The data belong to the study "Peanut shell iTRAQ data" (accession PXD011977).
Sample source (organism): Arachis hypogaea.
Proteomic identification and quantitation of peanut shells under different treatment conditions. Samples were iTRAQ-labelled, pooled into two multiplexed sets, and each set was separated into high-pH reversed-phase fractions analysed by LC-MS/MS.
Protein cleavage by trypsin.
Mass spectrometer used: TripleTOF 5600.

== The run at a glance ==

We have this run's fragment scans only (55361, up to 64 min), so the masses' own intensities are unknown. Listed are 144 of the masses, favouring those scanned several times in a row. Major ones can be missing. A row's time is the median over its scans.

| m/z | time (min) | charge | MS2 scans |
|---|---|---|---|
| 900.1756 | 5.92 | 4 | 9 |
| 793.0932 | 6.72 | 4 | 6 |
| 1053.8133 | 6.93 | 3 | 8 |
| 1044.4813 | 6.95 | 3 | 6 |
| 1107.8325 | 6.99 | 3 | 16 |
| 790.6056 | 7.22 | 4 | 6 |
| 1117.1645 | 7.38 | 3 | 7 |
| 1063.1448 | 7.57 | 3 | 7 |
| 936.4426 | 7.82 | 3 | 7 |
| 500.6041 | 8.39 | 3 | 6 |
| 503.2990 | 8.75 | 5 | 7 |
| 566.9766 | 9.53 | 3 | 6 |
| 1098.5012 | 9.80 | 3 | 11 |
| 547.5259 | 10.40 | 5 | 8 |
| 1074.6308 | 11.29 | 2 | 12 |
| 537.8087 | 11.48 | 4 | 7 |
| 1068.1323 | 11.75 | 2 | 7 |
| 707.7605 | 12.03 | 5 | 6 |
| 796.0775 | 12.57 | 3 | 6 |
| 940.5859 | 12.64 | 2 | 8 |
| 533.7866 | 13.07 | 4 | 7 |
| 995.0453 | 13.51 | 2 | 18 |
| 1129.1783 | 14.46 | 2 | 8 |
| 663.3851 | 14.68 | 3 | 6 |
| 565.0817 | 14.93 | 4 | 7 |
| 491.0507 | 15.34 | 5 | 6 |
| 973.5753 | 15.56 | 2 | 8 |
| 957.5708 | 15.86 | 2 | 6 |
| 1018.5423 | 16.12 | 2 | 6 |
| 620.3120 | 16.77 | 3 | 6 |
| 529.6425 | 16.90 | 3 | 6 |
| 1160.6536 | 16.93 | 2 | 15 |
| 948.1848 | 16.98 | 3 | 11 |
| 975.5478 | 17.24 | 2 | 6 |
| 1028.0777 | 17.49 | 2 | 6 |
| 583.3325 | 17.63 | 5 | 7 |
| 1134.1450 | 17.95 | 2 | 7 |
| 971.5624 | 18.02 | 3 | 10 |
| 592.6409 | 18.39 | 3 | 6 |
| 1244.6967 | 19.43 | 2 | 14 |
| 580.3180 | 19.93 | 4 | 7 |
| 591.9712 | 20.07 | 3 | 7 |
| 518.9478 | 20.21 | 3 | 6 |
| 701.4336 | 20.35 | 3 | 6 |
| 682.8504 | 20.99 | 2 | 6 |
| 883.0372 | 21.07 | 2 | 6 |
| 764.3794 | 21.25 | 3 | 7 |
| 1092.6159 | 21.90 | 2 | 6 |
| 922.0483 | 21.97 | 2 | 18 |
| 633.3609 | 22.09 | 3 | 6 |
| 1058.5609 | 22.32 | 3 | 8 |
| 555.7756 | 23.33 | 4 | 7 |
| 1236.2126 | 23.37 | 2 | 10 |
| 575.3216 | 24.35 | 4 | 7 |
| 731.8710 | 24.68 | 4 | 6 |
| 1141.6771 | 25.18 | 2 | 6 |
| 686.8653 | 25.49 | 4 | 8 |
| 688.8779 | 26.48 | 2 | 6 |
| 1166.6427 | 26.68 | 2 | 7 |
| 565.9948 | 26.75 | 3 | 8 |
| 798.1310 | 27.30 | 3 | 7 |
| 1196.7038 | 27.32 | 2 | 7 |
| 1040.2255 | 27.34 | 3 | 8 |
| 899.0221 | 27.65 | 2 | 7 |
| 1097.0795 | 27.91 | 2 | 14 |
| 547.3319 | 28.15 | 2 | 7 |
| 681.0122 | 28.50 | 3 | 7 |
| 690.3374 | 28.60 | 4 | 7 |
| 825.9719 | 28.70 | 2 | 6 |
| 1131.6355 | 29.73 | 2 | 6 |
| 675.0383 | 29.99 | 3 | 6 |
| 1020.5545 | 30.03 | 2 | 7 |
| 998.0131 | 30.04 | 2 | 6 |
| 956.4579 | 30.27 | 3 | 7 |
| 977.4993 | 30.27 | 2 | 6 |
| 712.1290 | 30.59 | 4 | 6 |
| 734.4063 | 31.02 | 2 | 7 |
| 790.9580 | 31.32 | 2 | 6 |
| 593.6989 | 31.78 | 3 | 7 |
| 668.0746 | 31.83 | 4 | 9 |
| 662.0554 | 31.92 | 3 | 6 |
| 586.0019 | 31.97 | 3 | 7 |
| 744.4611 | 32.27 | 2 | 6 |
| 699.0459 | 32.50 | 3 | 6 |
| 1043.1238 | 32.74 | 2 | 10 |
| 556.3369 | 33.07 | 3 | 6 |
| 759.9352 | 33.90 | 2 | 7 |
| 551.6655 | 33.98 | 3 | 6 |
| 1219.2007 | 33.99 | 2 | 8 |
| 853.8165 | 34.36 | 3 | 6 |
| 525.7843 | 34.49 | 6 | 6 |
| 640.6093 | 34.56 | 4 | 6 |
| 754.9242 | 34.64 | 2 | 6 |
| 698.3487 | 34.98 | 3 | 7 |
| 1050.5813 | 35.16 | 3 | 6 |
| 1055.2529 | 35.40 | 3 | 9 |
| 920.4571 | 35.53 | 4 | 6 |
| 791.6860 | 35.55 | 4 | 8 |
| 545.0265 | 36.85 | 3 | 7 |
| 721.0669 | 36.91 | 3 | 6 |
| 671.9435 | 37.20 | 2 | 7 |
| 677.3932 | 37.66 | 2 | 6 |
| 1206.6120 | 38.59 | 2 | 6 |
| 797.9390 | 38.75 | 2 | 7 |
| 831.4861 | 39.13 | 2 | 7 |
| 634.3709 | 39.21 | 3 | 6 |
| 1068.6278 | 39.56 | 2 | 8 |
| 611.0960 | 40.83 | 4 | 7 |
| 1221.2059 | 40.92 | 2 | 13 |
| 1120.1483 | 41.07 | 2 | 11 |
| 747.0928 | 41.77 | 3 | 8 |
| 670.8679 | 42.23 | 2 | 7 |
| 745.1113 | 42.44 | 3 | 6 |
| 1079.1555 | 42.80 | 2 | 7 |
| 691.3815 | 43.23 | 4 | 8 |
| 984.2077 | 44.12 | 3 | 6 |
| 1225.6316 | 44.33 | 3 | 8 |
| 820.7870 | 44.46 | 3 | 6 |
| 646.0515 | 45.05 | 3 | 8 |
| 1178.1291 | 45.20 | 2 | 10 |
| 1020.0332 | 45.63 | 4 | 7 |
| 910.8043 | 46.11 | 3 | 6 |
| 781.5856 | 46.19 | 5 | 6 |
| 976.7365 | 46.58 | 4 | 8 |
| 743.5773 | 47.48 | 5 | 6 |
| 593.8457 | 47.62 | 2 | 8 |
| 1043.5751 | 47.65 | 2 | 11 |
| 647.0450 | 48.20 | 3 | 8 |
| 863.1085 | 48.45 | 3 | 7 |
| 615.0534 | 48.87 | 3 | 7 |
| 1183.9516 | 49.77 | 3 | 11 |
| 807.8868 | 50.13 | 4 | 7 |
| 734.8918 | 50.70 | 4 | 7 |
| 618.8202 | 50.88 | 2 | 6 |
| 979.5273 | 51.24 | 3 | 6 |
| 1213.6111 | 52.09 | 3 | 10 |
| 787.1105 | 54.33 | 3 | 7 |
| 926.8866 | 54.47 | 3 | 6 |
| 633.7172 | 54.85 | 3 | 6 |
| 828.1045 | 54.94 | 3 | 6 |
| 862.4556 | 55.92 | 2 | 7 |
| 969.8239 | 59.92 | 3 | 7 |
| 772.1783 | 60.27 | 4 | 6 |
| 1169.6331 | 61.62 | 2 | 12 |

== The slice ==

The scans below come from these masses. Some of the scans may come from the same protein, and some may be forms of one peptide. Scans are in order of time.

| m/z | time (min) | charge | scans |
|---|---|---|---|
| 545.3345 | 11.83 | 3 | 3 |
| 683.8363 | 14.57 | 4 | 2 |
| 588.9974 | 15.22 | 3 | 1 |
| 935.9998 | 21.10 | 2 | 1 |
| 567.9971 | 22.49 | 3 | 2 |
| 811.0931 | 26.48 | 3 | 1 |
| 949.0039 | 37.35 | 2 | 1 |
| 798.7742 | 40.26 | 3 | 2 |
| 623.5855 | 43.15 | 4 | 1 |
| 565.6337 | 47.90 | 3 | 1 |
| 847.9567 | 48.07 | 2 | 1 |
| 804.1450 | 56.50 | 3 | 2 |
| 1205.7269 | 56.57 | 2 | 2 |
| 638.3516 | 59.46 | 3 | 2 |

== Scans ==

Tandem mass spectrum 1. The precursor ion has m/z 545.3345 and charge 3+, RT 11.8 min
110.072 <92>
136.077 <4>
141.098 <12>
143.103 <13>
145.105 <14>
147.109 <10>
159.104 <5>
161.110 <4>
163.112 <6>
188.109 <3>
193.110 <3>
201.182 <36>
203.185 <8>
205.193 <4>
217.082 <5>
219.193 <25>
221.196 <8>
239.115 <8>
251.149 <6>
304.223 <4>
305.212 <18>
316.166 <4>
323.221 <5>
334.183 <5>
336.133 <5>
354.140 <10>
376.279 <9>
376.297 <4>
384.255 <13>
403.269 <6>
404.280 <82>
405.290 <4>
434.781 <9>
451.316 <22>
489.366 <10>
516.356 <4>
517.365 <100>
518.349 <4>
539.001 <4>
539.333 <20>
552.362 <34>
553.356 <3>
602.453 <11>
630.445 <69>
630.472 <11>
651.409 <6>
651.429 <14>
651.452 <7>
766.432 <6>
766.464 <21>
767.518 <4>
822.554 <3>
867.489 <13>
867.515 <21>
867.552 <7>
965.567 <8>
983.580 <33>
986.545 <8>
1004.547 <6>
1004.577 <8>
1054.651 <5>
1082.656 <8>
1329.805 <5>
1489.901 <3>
ID: (+304.21)-VLIHTDVTK(+304.21)
Match confidence: confident, 99%
Could also be: none close
From: Guanosine nucleotide diphosphate dissociation inhibitor (Ahy_A03g010704, A0A445DN92)
Fragment assignments: [(110.072, "imm. H"), (217.082, "internal TD"), (239.115, "internal HT"), (251.149, "internal IH"), (305.212, "cleaved tag"), (354.140, "internal HTD"), (376.279, "a1"), (384.255, "b4²⁺"), (404.280, "b1"), (434.781, "b5²⁺"), (451.316, "y1"), (489.366, "a2"), (517.365, "b2"), (539.333, "prec-H2O³⁺"), (552.362, "y2"), (602.453, "a3"), (630.445, "b3"), (651.429, "y3"), (766.464, "y4"), (767.518, "b4"), (867.515, "y5"), (965.567, "b6-H2O"), (983.580, "b6"), (986.545, "y6-H2O"), (1004.577, "y6"), (1054.651, "a7"), (1082.656, "b7")]

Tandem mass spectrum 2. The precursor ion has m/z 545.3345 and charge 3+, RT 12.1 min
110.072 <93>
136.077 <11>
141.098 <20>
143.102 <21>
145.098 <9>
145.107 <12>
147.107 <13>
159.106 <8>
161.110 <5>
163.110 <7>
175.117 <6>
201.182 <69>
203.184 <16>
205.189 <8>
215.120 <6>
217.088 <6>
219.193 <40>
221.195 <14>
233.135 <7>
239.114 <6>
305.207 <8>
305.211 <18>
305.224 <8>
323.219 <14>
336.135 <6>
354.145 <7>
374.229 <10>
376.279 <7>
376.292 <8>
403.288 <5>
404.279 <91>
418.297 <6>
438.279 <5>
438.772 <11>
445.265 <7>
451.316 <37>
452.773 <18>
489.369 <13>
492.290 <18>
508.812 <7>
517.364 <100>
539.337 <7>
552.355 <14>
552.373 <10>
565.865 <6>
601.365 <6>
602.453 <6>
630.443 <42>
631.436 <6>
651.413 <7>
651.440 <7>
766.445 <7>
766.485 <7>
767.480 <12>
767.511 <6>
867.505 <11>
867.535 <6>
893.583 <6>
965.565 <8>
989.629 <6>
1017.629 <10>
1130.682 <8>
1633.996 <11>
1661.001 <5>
The same precursor as scan 1 and at about the same time. The peaks in common include that scan's b1, b2, b3, b4, y1, y2, y3 and y5.
ID: (+304.21)-VLIHTDVTK(+304.21)
Match confidence: confident, 99%
Could also be: none close
From: Guanosine nucleotide diphosphate dissociation inhibitor (Ahy_A03g010704, A0A445DN92)
Fragment assignments: [(110.072, "imm. H"), (239.114, "internal HT"), (305.211, "cleaved tag"), (376.292, "a1"), (404.279, "b1"), (451.316, "y1"), (489.369, "a2"), (492.290, "b6²⁺"), (517.364, "b2"), (539.337, "prec-H2O³⁺"), (552.373, "y2"), (602.453, "a3"), (630.443, "b3"), (651.440, "y3"), (767.511, "b4"), (867.505, "y5"), (965.565, "b6-H2O"), (1633.996, "prec")]

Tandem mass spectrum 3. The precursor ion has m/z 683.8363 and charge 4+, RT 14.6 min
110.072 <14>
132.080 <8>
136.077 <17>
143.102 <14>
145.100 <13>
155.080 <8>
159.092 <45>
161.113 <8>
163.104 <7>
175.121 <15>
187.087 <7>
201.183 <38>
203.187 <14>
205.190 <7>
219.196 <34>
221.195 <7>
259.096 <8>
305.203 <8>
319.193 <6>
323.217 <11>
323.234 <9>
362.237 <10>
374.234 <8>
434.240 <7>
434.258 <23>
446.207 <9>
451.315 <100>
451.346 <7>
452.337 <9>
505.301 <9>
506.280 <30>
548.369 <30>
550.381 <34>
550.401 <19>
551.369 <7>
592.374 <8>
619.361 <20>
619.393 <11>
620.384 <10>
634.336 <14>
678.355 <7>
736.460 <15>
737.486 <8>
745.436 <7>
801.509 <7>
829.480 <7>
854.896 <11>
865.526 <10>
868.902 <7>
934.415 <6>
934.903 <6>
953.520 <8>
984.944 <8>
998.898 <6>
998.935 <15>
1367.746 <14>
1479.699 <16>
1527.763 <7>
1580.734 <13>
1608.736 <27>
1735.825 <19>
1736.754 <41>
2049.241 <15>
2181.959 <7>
ID: (+304.21)-EAEESERETNEQMEWVK(+304.21)
Match confidence: confident, 99%
Could also be: none close
From: Late embryogenesis abundant protein 3 (LEA3, A0A1L5JJI4)
Fragment assignments: [(159.092, "imm. W"), (434.258, "b1"), (451.315, "y1"), (505.301, "b2"), (550.381, "y2"), (634.336, "b3"), (736.460, "y3"), (865.526, "y4"), (868.902, "b12²⁺"), (934.415, "b13²⁺"), (998.935, "b14²⁺"), (1479.699, "b10"), (1580.734, "y10-NH3"), (1608.736, "b11"), (1736.754, "b12")]

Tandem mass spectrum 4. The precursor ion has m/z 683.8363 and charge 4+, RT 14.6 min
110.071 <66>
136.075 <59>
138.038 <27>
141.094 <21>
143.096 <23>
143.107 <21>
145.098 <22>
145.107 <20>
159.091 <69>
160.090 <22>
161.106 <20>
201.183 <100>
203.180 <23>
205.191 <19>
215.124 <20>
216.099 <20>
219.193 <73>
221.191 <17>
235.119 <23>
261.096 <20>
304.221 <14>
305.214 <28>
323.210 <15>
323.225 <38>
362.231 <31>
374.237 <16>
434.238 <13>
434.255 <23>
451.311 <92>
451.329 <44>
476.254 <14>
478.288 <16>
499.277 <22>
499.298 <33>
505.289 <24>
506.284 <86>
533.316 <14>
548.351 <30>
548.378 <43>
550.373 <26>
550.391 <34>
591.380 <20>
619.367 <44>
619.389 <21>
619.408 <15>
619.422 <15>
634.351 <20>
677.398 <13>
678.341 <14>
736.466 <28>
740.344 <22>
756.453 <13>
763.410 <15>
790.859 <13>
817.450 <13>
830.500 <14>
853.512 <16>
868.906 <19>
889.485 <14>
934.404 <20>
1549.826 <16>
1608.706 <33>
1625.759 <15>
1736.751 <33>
The same precursor as scan 3 and at about the same time. Recurring here: scan 3's b1, b2, b11, b12²⁺, b13²⁺, y1, y2 and y3.
ID: (+304.21)-EAEESERETNEQMEWVK(+304.21)
Match confidence: confident, 99%
Could also be: none close
From: Late embryogenesis abundant protein 3 (LEA3, A0A1L5JJI4)
Fragment assignments: [(159.091, "imm. W"), (305.214, "cleaved tag"), (434.255, "b1"), (451.311, "y1"), (505.289, "b2"), (550.391, "y2"), (736.466, "y3"), (740.344, "b10²⁺"), (868.906, "b12²⁺"), (934.404, "b13²⁺"), (1608.706, "b11")]

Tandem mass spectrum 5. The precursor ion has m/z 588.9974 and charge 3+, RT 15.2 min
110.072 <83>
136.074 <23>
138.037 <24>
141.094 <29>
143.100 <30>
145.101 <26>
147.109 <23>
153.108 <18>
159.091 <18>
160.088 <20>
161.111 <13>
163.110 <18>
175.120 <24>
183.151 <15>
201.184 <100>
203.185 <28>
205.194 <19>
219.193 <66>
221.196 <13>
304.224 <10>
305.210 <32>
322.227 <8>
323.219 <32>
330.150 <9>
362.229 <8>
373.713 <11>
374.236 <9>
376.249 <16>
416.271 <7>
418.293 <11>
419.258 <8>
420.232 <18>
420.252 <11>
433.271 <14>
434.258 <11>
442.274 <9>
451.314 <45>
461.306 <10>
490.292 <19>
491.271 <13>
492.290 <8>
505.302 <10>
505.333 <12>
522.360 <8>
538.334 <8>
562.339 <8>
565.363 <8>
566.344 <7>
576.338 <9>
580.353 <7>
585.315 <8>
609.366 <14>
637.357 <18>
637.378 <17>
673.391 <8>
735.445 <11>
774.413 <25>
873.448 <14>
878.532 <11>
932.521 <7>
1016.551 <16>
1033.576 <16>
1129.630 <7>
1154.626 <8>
ID: (+304.21)-QGFHLEINAK(+304.21)
Match confidence: confident, 99%
Could also be: none close
From: Anthranilate phosphoribosyltransferase (Ahy_B03g062816, A0A444ZVD6)
Fragment assignments: [(110.072, "imm. H"), (433.271, "b1"), (451.314, "y1"), (490.292, "b2"), (505.333, "y2-NH3"), (522.360, "y2"), (609.366, "a3"), (637.357, "b3"), (774.413, "b4"), (878.532, "y5"), (1016.551, "b6"), (1129.630, "b7")]

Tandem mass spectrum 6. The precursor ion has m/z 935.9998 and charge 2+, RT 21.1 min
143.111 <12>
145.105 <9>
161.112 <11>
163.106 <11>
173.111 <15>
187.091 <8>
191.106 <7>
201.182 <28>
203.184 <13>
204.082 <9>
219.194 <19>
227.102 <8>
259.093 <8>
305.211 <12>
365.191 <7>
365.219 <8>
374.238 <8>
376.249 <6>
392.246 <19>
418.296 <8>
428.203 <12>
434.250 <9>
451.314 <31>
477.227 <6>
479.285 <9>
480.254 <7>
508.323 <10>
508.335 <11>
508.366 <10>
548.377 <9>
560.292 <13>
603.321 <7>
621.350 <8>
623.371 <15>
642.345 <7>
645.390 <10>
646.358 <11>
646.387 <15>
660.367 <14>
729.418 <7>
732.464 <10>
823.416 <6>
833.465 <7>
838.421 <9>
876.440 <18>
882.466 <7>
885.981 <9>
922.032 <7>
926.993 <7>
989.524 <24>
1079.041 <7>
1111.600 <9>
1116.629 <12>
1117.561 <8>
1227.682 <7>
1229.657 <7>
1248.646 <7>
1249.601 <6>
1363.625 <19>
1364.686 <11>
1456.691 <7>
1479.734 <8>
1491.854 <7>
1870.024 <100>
ID: (+304.21)-SSYSFIQMN(+0.98)GK(+304.21)
Match confidence: fairly confident, 95%
Could also be: none close
From: beta-ketoacyl-[acyl-carrier-protein] synthase III (KASIII-1, D8KXZ1)
Fragment assignments: [(305.211, "cleaved tag"), (392.246, "b1"), (451.314, "y1"), (479.285, "b2"), (508.335, "y2"), (623.371, "y3"), (642.345, "b3"), (876.440, "b5"), (882.466, "y5"), (926.993, "prec-H2O²⁺"), (989.524, "b6"), (1229.657, "y8"), (1248.646, "b8"), (1363.625, "b9"), (1479.734, "y10")]

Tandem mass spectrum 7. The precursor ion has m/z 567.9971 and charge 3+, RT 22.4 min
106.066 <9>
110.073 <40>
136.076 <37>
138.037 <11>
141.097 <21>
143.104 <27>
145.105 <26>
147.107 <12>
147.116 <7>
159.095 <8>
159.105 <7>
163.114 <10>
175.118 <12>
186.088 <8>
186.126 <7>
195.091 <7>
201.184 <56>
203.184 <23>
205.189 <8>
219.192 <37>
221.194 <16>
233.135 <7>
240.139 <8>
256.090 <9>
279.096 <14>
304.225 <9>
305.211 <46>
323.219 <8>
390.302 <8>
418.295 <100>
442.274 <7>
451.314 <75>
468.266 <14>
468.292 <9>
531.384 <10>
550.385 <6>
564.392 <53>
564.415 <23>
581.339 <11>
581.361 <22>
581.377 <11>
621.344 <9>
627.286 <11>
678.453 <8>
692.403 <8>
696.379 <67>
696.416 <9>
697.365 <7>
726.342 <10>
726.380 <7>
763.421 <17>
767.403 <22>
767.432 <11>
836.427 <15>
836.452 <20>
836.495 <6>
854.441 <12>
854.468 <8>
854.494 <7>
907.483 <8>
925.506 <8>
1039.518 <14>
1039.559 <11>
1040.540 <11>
ID: (+304.21)-LYDASANVLK(+304.21)
Match confidence: confident, 99%
Could also be: none close
From: Mitotic checkpoint protein (Ahy_B09g100011, A0A444XVH5)
Fragment assignments: [(136.076, "imm. Y"), (305.211, "cleaved tag"), (390.302, "a1"), (418.295, "b1"), (451.314, "y1"), (468.292, "y6²⁺"), (564.392, "y2"), (581.361, "b2"), (696.379, "b3"), (767.432, "b4"), (836.452, "b5-H2O"), (854.468, "b5"), (907.483, "b6-H2O"), (925.506, "b6"), (1039.518, "b7")]

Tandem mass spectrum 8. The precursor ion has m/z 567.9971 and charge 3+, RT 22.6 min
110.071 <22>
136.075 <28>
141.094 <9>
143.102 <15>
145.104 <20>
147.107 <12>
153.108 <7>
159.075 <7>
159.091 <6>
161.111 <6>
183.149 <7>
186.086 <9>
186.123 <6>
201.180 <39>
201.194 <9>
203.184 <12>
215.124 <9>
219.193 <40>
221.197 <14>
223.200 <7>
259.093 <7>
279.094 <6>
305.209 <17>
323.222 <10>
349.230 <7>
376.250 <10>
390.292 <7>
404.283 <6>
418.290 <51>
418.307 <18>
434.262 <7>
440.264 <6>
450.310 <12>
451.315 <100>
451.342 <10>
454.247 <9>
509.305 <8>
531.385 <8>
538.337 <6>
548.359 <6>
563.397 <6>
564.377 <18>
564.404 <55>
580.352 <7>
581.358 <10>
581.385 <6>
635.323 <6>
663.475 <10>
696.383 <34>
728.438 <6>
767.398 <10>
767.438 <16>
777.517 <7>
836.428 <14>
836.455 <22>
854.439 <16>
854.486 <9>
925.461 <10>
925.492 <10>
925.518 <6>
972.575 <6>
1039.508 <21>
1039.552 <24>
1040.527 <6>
The same precursor as scan 7 and at about the same time. Recurring here: that scan's b1, b2, b3, b4, b6, y1 and y2.
ID: (+304.21)-LYDASANVLK(+304.21)
Match confidence: confident, 99%
Could also be: none close
From: Mitotic checkpoint protein (Ahy_B09g100011, A0A444XVH5)
Fragment assignments: [(136.075, "imm. Y"), (159.075, "internal AS"), (186.086, "internal AN"), (418.290, "b1"), (451.315, "y1"), (564.404, "y2"), (581.358, "b2"), (663.475, "y3"), (696.383, "b3"), (767.438, "b4"), (777.517, "y4"), (836.455, "b5-H2O"), (854.439, "b5"), (925.492, "b6"), (1039.552, "b7")]

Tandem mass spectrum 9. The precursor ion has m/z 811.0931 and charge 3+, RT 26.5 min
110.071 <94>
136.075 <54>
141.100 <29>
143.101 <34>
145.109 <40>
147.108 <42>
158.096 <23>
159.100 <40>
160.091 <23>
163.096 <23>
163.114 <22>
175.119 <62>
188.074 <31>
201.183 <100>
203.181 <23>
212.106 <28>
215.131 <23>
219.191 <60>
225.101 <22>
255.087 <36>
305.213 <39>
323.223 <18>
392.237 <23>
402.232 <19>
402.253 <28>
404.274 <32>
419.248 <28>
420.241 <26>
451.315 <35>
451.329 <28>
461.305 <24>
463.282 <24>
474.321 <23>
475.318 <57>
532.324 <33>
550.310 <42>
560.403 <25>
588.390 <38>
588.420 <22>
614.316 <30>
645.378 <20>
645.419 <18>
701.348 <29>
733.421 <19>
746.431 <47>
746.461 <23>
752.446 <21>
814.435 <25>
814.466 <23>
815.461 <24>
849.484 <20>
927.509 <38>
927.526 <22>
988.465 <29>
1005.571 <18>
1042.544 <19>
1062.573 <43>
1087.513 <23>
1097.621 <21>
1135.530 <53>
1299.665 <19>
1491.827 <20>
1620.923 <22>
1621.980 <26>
ID: (+304.21)-SASPVMQGASNGLILSPDQVR
Match confidence: confident, 99%
Could also be: none close
From: Uncharacterized protein (Ahy_A01g000176, A0A445EJI4)
Fragment assignments: [(175.119, "y1"), (305.213, "cleaved tag"), (392.237, "b1"), (402.253, "y3"), (463.282, "b2"), (550.310, "b3"), (614.316, "y5"), (701.348, "y6"), (746.431, "b5"), (814.435, "y7"), (927.526, "y8"), (1062.573, "b8"), (1097.621, "y10")]

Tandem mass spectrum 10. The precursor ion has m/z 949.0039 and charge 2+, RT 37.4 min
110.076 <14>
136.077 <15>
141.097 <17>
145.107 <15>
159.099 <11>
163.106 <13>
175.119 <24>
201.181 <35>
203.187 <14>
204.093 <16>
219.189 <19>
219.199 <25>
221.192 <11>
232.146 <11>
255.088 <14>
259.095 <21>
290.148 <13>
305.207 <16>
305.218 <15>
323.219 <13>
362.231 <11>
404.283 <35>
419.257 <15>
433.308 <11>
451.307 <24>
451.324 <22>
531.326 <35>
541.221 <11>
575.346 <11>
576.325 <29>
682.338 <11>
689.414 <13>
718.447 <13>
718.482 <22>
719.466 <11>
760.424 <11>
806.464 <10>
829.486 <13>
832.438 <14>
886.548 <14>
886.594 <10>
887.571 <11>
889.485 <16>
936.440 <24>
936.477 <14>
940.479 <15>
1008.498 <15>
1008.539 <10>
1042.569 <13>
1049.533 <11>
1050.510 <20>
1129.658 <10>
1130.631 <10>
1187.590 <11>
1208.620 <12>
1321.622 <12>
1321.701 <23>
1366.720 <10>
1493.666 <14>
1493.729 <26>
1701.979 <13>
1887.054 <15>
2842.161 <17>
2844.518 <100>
ID: (+304.21)-VGDLAEGASFDSLVGR
Match confidence: fairly confident, 90%
Could also be: none close
From: ENT domain-containing protein (Ahy_B08g089718, A0A444XYN4)
Fragment assignments: [(175.119, "y1"), (404.283, "b1"), (433.308, "a2"), (531.326, "y5"), (576.325, "b3"), (689.414, "b4"), (889.485, "b6"), (940.479, "prec-NH3²⁺"), (1008.498, "y10"), (1493.729, "y15")]

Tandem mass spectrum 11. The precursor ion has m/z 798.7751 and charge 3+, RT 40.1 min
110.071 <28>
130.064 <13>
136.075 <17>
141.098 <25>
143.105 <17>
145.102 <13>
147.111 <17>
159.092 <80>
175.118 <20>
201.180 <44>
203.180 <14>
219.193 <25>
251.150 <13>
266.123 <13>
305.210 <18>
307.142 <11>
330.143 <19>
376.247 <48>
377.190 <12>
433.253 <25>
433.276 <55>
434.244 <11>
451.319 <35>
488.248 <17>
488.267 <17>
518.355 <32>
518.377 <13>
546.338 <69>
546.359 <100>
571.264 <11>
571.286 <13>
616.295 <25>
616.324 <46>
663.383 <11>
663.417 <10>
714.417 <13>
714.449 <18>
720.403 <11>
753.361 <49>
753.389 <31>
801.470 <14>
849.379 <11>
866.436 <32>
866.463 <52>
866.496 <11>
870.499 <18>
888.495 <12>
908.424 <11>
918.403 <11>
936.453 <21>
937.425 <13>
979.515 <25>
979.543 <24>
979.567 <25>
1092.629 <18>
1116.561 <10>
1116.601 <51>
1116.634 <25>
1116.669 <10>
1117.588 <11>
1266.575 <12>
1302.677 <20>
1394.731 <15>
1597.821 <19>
ID: (+304.21)-AGLPASSIDWLLLHQANQR
Match confidence: confident, 99%
Could also be: none close
From: beta-ketoacyl-[acyl-carrier-protein] synthase III (KASIII-1, D8KXZ1)
Fragment assignments: [(110.071, "imm. H"), (159.092, "imm. W"), (175.118, "y1"), (251.150, "internal LH"), (266.123, "internal HQ"), (376.247, "b1"), (377.190, "y6²⁺"), (433.276, "b2"), (488.267, "y4"), (518.355, "a3"), (546.359, "b3"), (616.324, "y5"), (714.449, "b5"), (753.389, "y6"), (801.470, "b6"), (866.463, "y7"), (870.499, "b7-H2O"), (888.495, "b7"), (979.543, "y8"), (1092.629, "y9"), (1116.634, "b9"), (1302.677, "b10")]

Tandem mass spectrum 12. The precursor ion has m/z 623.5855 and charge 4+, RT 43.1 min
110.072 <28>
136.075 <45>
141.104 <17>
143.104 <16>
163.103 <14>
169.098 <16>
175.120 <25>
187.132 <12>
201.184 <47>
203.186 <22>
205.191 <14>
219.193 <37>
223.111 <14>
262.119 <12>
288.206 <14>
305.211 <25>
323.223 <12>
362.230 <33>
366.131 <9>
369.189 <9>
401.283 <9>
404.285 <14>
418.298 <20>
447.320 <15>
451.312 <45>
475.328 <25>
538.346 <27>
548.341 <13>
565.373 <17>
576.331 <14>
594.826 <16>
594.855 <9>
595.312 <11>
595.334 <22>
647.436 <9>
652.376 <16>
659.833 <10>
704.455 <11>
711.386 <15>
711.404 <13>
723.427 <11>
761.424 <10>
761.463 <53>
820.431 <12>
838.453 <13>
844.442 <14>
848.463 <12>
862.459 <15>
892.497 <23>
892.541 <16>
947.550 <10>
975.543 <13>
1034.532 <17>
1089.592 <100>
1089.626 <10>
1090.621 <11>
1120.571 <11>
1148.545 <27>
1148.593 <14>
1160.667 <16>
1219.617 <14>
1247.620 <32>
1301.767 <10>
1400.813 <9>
ID: (+304.21)-VSGYHADNVAPAIMGGFVLIR
Match confidence: confident, 99%
Could also be: none close
From: Homoserine kinase (Ahy_A02g007762, A0A445EDN7)
Fragment assignments: [(110.072, "imm. H"), (136.075, "imm. Y"), (175.120, "y1"), (262.119, "internal GGF"), (288.206, "y2"), (401.283, "y3"), (404.285, "b1"), (548.341, "b3"), (647.436, "y5"), (659.833, "b10²⁺"), (704.455, "y6"), (711.404, "b4"), (761.463, "y7"), (848.463, "b5"), (892.497, "y8"), (1034.532, "b7"), (1120.571, "a8"), (1148.545, "b8"), (1247.620, "b9")]

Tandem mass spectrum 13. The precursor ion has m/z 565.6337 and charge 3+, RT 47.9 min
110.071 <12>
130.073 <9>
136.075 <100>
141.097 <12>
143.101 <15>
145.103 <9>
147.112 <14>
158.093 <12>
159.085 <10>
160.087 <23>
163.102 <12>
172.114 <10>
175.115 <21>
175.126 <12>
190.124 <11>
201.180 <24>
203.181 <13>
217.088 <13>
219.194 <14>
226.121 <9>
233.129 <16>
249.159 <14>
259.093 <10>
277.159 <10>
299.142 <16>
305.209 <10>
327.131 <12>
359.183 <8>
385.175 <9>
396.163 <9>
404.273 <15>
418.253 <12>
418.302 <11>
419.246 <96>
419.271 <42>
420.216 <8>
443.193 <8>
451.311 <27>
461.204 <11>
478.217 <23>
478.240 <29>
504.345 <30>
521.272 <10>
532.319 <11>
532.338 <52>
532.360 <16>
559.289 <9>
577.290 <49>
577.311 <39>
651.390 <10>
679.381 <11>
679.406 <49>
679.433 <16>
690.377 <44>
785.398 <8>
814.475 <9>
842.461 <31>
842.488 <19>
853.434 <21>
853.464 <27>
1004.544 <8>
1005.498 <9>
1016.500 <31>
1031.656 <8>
ID: (+304.21)-NLFYYLVSSER
Match confidence: confident, 99%
Could also be: none close
From: Carboxypeptidase (Ahy_A04g018024, A0A445DCQ1)
Fragment assignments: [(136.075, "imm. Y"), (158.093, "y1-NH3"), (175.115, "y1"), (305.209, "cleaved tag"), (419.246, "b1"), (461.204, "y4-NH3"), (478.217, "y4"), (504.345, "a2"), (532.338, "b2"), (559.289, "y5-H2O"), (577.290, "y5"), (679.406, "b3"), (690.377, "y6"), (814.475, "a4"), (842.461, "b4"), (853.434, "y7"), (1016.500, "y8")]

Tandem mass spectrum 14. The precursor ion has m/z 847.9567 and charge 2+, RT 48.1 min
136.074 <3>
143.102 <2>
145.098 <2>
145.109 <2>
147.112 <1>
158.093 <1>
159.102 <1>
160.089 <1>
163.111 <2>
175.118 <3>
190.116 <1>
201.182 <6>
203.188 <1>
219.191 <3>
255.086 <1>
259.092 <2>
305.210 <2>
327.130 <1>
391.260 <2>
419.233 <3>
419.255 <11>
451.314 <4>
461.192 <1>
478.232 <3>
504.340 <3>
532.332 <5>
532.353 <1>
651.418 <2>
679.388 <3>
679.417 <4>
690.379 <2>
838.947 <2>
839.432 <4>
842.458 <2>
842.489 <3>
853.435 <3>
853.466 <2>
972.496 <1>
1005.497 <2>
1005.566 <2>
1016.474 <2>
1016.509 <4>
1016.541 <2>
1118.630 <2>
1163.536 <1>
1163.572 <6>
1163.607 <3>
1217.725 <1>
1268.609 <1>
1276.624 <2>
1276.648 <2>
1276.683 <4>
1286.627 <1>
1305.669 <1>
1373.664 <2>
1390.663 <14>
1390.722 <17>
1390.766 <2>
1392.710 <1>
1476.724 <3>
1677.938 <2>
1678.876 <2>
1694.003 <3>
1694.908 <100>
The same neutral mass as scan 13, at another charge and at about the same time. The peaks in common include scan 13's b1, b2, b3, b4, y1, y6, y7 and y8.
ID: (+304.21)-NLFYYLVSSER
Match confidence: confident, 99%
Could also be: none close
From: Carboxypeptidase (Ahy_A04g018024, A0A445DCQ1)
Fragment assignments: [(136.074, "imm. Y"), (158.093, "y1-NH3"), (175.118, "y1"), (305.210, "cleaved tag"), (391.260, "a1"), (419.255, "b1"), (461.192, "y4-NH3"), (478.232, "y4"), (504.340, "a2"), (532.332, "b2"), (651.418, "a3"), (679.417, "b3"), (690.379, "y6"), (838.947, "prec-H2O²⁺"), (839.432, "prec-NH3²⁺"), (842.458, "b4"), (853.435, "y7"), (1016.509, "y8"), (1118.630, "b6"), (1163.572, "y9"), (1276.648, "y10"), (1694.908, "prec")]

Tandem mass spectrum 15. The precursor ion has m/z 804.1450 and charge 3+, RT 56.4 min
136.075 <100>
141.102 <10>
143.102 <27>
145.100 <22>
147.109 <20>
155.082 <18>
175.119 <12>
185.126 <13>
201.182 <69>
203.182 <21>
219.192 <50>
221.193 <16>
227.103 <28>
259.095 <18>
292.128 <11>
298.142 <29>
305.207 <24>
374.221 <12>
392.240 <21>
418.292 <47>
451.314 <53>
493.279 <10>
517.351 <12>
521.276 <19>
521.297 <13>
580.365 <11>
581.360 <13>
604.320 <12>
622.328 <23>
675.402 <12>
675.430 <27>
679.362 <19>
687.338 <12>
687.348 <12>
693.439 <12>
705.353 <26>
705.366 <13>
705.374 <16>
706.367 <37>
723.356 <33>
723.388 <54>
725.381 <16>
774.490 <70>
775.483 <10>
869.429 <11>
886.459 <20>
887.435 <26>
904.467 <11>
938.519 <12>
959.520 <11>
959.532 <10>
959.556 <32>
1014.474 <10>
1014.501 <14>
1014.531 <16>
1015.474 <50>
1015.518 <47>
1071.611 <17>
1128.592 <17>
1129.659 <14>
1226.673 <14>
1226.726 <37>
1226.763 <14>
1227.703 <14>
ID: (+304.21)-IVTGVPEAIPGIGSSVVELLR
Match confidence: fairly confident, 90%
Could also be: none close
From: Cytochrome b/b6 N-terminal region profile domain-containing protein (Ahy_B02g060354, A0A445AIG3)
Fragment assignments: [(175.119, "y1"), (418.292, "b1"), (675.430, "b4"), (774.490, "b5"), (938.519, "y19-H2O²⁺"), (959.556, "y9"), (1129.659, "y11"), (1226.726, "y12")]

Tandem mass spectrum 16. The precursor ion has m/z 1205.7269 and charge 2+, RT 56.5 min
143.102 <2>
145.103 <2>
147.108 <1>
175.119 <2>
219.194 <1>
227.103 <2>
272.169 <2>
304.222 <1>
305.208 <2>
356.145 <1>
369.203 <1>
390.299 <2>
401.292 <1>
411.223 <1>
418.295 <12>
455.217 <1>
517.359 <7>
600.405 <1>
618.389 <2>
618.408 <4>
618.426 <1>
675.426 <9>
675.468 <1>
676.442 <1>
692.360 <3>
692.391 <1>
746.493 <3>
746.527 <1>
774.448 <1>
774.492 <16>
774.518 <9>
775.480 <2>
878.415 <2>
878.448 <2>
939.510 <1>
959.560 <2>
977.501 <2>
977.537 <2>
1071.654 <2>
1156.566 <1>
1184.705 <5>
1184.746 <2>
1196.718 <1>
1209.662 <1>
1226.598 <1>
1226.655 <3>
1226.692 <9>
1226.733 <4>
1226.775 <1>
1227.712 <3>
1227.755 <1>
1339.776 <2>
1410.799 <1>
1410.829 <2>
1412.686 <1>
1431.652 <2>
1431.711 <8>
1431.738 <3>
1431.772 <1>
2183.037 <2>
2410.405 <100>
The same neutral mass as scan 15, at another charge and at about the same time. The peaks in common include scan 15's b1, b4, b5, y1 and y9.
ID: (+304.21)-IVTGVPEAIPGIGSSVVELLR
Match confidence: confident, 99%
Could also be: none close
From: Cytochrome b/b6 N-terminal region profile domain-containing protein (Ahy_B02g060354, A0A445AIG3)
Fragment assignments: [(175.119, "y1"), (305.208, "cleaved tag"), (390.299, "a1"), (401.292, "y3"), (411.223, "internal PEAI"), (418.295, "b1"), (517.359, "b2"), (600.405, "b3-H2O"), (618.408, "b3"), (675.426, "b4"), (774.492, "b5"), (959.560, "y9"), (1071.654, "b8"), (1184.705, "b9"), (1196.718, "prec-H2O²⁺"), (1209.662, "y12-NH3"), (1226.692, "y12"), (1339.776, "y13"), (1410.829, "y14"), (2410.405, "prec")]

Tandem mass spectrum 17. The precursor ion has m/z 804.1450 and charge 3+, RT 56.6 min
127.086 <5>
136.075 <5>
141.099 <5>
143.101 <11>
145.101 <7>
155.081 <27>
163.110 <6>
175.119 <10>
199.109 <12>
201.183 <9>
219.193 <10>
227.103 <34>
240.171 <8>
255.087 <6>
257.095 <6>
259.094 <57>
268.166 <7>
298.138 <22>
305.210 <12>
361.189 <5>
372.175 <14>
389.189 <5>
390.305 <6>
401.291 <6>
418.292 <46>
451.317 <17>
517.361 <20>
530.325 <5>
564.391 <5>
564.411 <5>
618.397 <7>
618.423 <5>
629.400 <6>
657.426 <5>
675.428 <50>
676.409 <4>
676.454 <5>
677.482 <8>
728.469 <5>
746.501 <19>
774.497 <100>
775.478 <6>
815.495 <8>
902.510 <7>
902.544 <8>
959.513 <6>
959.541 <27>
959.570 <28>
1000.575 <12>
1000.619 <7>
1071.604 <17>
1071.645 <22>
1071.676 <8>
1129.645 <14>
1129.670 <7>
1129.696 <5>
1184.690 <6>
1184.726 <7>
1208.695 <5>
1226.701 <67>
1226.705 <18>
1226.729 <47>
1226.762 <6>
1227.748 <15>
The same precursor as scan 15 and at about the same time. Recurring here: scan 15's b1, b4, b5, y1, y9, y11 and y12.
ID: (+304.21)-IVTGVPEAIPGIGSSVVELLR
Match confidence: confident, 99%
Could also be: none close
From: Cytochrome b/b6 N-terminal region profile domain-containing protein (Ahy_B02g060354, A0A445AIG3)
Fragment assignments: [(175.119, "y1"), (268.166, "internal IPG"), (298.138, "internal PEA"), (305.210, "cleaved tag"), (390.305, "a1"), (401.291, "y3"), (418.292, "b1"), (517.361, "b2"), (530.325, "y4"), (618.423, "b3"), (629.400, "y5"), (657.426, "b4-H2O"), (675.428, "b4"), (728.469, "y6"), (774.497, "b5"), (815.495, "y7"), (902.544, "y8"), (959.541, "y9"), (1071.645, "b8"), (1129.670, "y11"), (1184.726, "b9"), (1208.695, "y12-H2O"), (1226.705, "y12")]

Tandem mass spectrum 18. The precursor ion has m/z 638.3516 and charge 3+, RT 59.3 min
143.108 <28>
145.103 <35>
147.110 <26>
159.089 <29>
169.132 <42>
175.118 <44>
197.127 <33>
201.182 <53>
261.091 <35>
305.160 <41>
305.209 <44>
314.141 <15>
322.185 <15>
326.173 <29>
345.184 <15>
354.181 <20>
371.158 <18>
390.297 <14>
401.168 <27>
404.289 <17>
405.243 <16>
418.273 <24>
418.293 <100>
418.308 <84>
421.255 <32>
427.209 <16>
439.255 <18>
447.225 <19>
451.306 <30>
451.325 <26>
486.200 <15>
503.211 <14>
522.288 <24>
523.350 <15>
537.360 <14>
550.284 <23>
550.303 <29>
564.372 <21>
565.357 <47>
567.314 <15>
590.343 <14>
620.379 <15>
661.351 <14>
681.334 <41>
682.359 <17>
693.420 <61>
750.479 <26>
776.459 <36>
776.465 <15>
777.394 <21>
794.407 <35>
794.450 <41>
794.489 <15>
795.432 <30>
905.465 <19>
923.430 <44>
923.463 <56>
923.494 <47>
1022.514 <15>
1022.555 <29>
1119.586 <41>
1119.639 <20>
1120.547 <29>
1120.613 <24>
ID: (+304.21)-LFQTPVEIMEVFR
Match confidence: confident, 99%
Could also be: none close
From: Protein SIEVE ELEMENT OCCLUSION B (Ahy_A09g043241, A0A445BI23)
Fragment assignments: [(175.118, "y1"), (305.160, "y2-NH3"), (305.209, "cleaved tag"), (322.185, "y2"), (390.297, "a1"), (418.293, "b1"), (421.255, "y3"), (439.255, "internal PVEI"), (503.211, "internal EIME"), (537.360, "a2"), (550.303, "y4"), (565.357, "b2"), (681.334, "y5"), (693.420, "b3"), (776.459, "b4-H2O"), (777.394, "y6-NH3"), (794.407, "y6"), (905.465, "y7-H2O"), (923.463, "y7"), (1022.514, "y8"), (1119.586, "y9"), (1119.639, "b7")]

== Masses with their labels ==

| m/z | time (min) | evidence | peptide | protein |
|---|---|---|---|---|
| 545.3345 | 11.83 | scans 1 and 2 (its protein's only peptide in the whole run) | (+304.21)-VLIHTDVTK(+304.21) | Guanosine nucleotide diphosphate dissociation inhibitor (A0A445DN92) (rests on one peptide) |
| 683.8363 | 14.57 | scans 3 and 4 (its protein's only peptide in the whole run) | (+304.21)-EAEESERETNEQMEWVK(+304.21) | LEA3 (rests on one peptide) |
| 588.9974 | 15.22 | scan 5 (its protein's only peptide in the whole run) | (+304.21)-QGFHLEINAK(+304.21) | Anthranilate phosphoribosyltransferase (A0A444ZVD6) (rests on one peptide) |
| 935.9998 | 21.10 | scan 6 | (+304.21)-SSYSFIQMN(+0.98)GK(+304.21) | KASIII-1 |
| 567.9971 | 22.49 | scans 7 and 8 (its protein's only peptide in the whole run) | (+304.21)-LYDASANVLK(+304.21) | Mitotic checkpoint protein (A0A444XVH5) (rests on one peptide) |
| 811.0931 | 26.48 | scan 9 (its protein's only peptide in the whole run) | (+304.21)-SASPVMQGASNGLILSPDQVR | Uncharacterized protein (A0A445EJI4) (rests on one peptide) |
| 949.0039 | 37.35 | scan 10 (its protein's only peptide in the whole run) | (+304.21)-VGDLAEGASFDSLVGR | ENT domain-containing protein (A0A444XYN4) (rests on one peptide) |
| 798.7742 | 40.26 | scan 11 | (+304.21)-AGLPASSIDWLLLHQANQR | KASIII-1 |
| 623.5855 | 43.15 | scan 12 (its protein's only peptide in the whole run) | (+304.21)-VSGYHADNVAPAIMGGFVLIR | Homoserine kinase (A0A445EDN7) (rests on one peptide) |
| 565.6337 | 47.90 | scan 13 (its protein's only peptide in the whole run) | (+304.21)-NLFYYLVSSER | Carboxypeptidase (A0A445DCQ1) (rests on one peptide) |
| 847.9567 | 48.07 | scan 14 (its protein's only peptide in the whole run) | (+304.21)-NLFYYLVSSER | Carboxypeptidase (A0A445DCQ1) (rests on one peptide) |
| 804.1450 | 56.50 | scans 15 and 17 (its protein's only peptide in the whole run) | (+304.21)-IVTGVPEAIPGIGSSVVELLR | Cytochrome b/b6 N-terminal region profile domain-containing protein (A0A445AIG3) (rests on one peptide) |
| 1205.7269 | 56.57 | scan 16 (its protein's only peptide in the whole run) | (+304.21)-IVTGVPEAIPGIGSSVVELLR | Cytochrome b/b6 N-terminal region profile domain-containing protein (A0A445AIG3) (rests on one peptide) |
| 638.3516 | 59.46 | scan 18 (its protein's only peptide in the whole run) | (+304.21)-LFQTPVEIMEVFR | Protein SIEVE ELEMENT OCCLUSION B (A0A445BI23) (rests on one peptide) |

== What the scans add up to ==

- Scans 6 and 11: 2 peptides of beta-ketoacyl-[acyl-carrier-protein] synthase III (KASIII-1, D8KXZ1). These scans cover residues 283-293 and 314-332 of its 401 residues.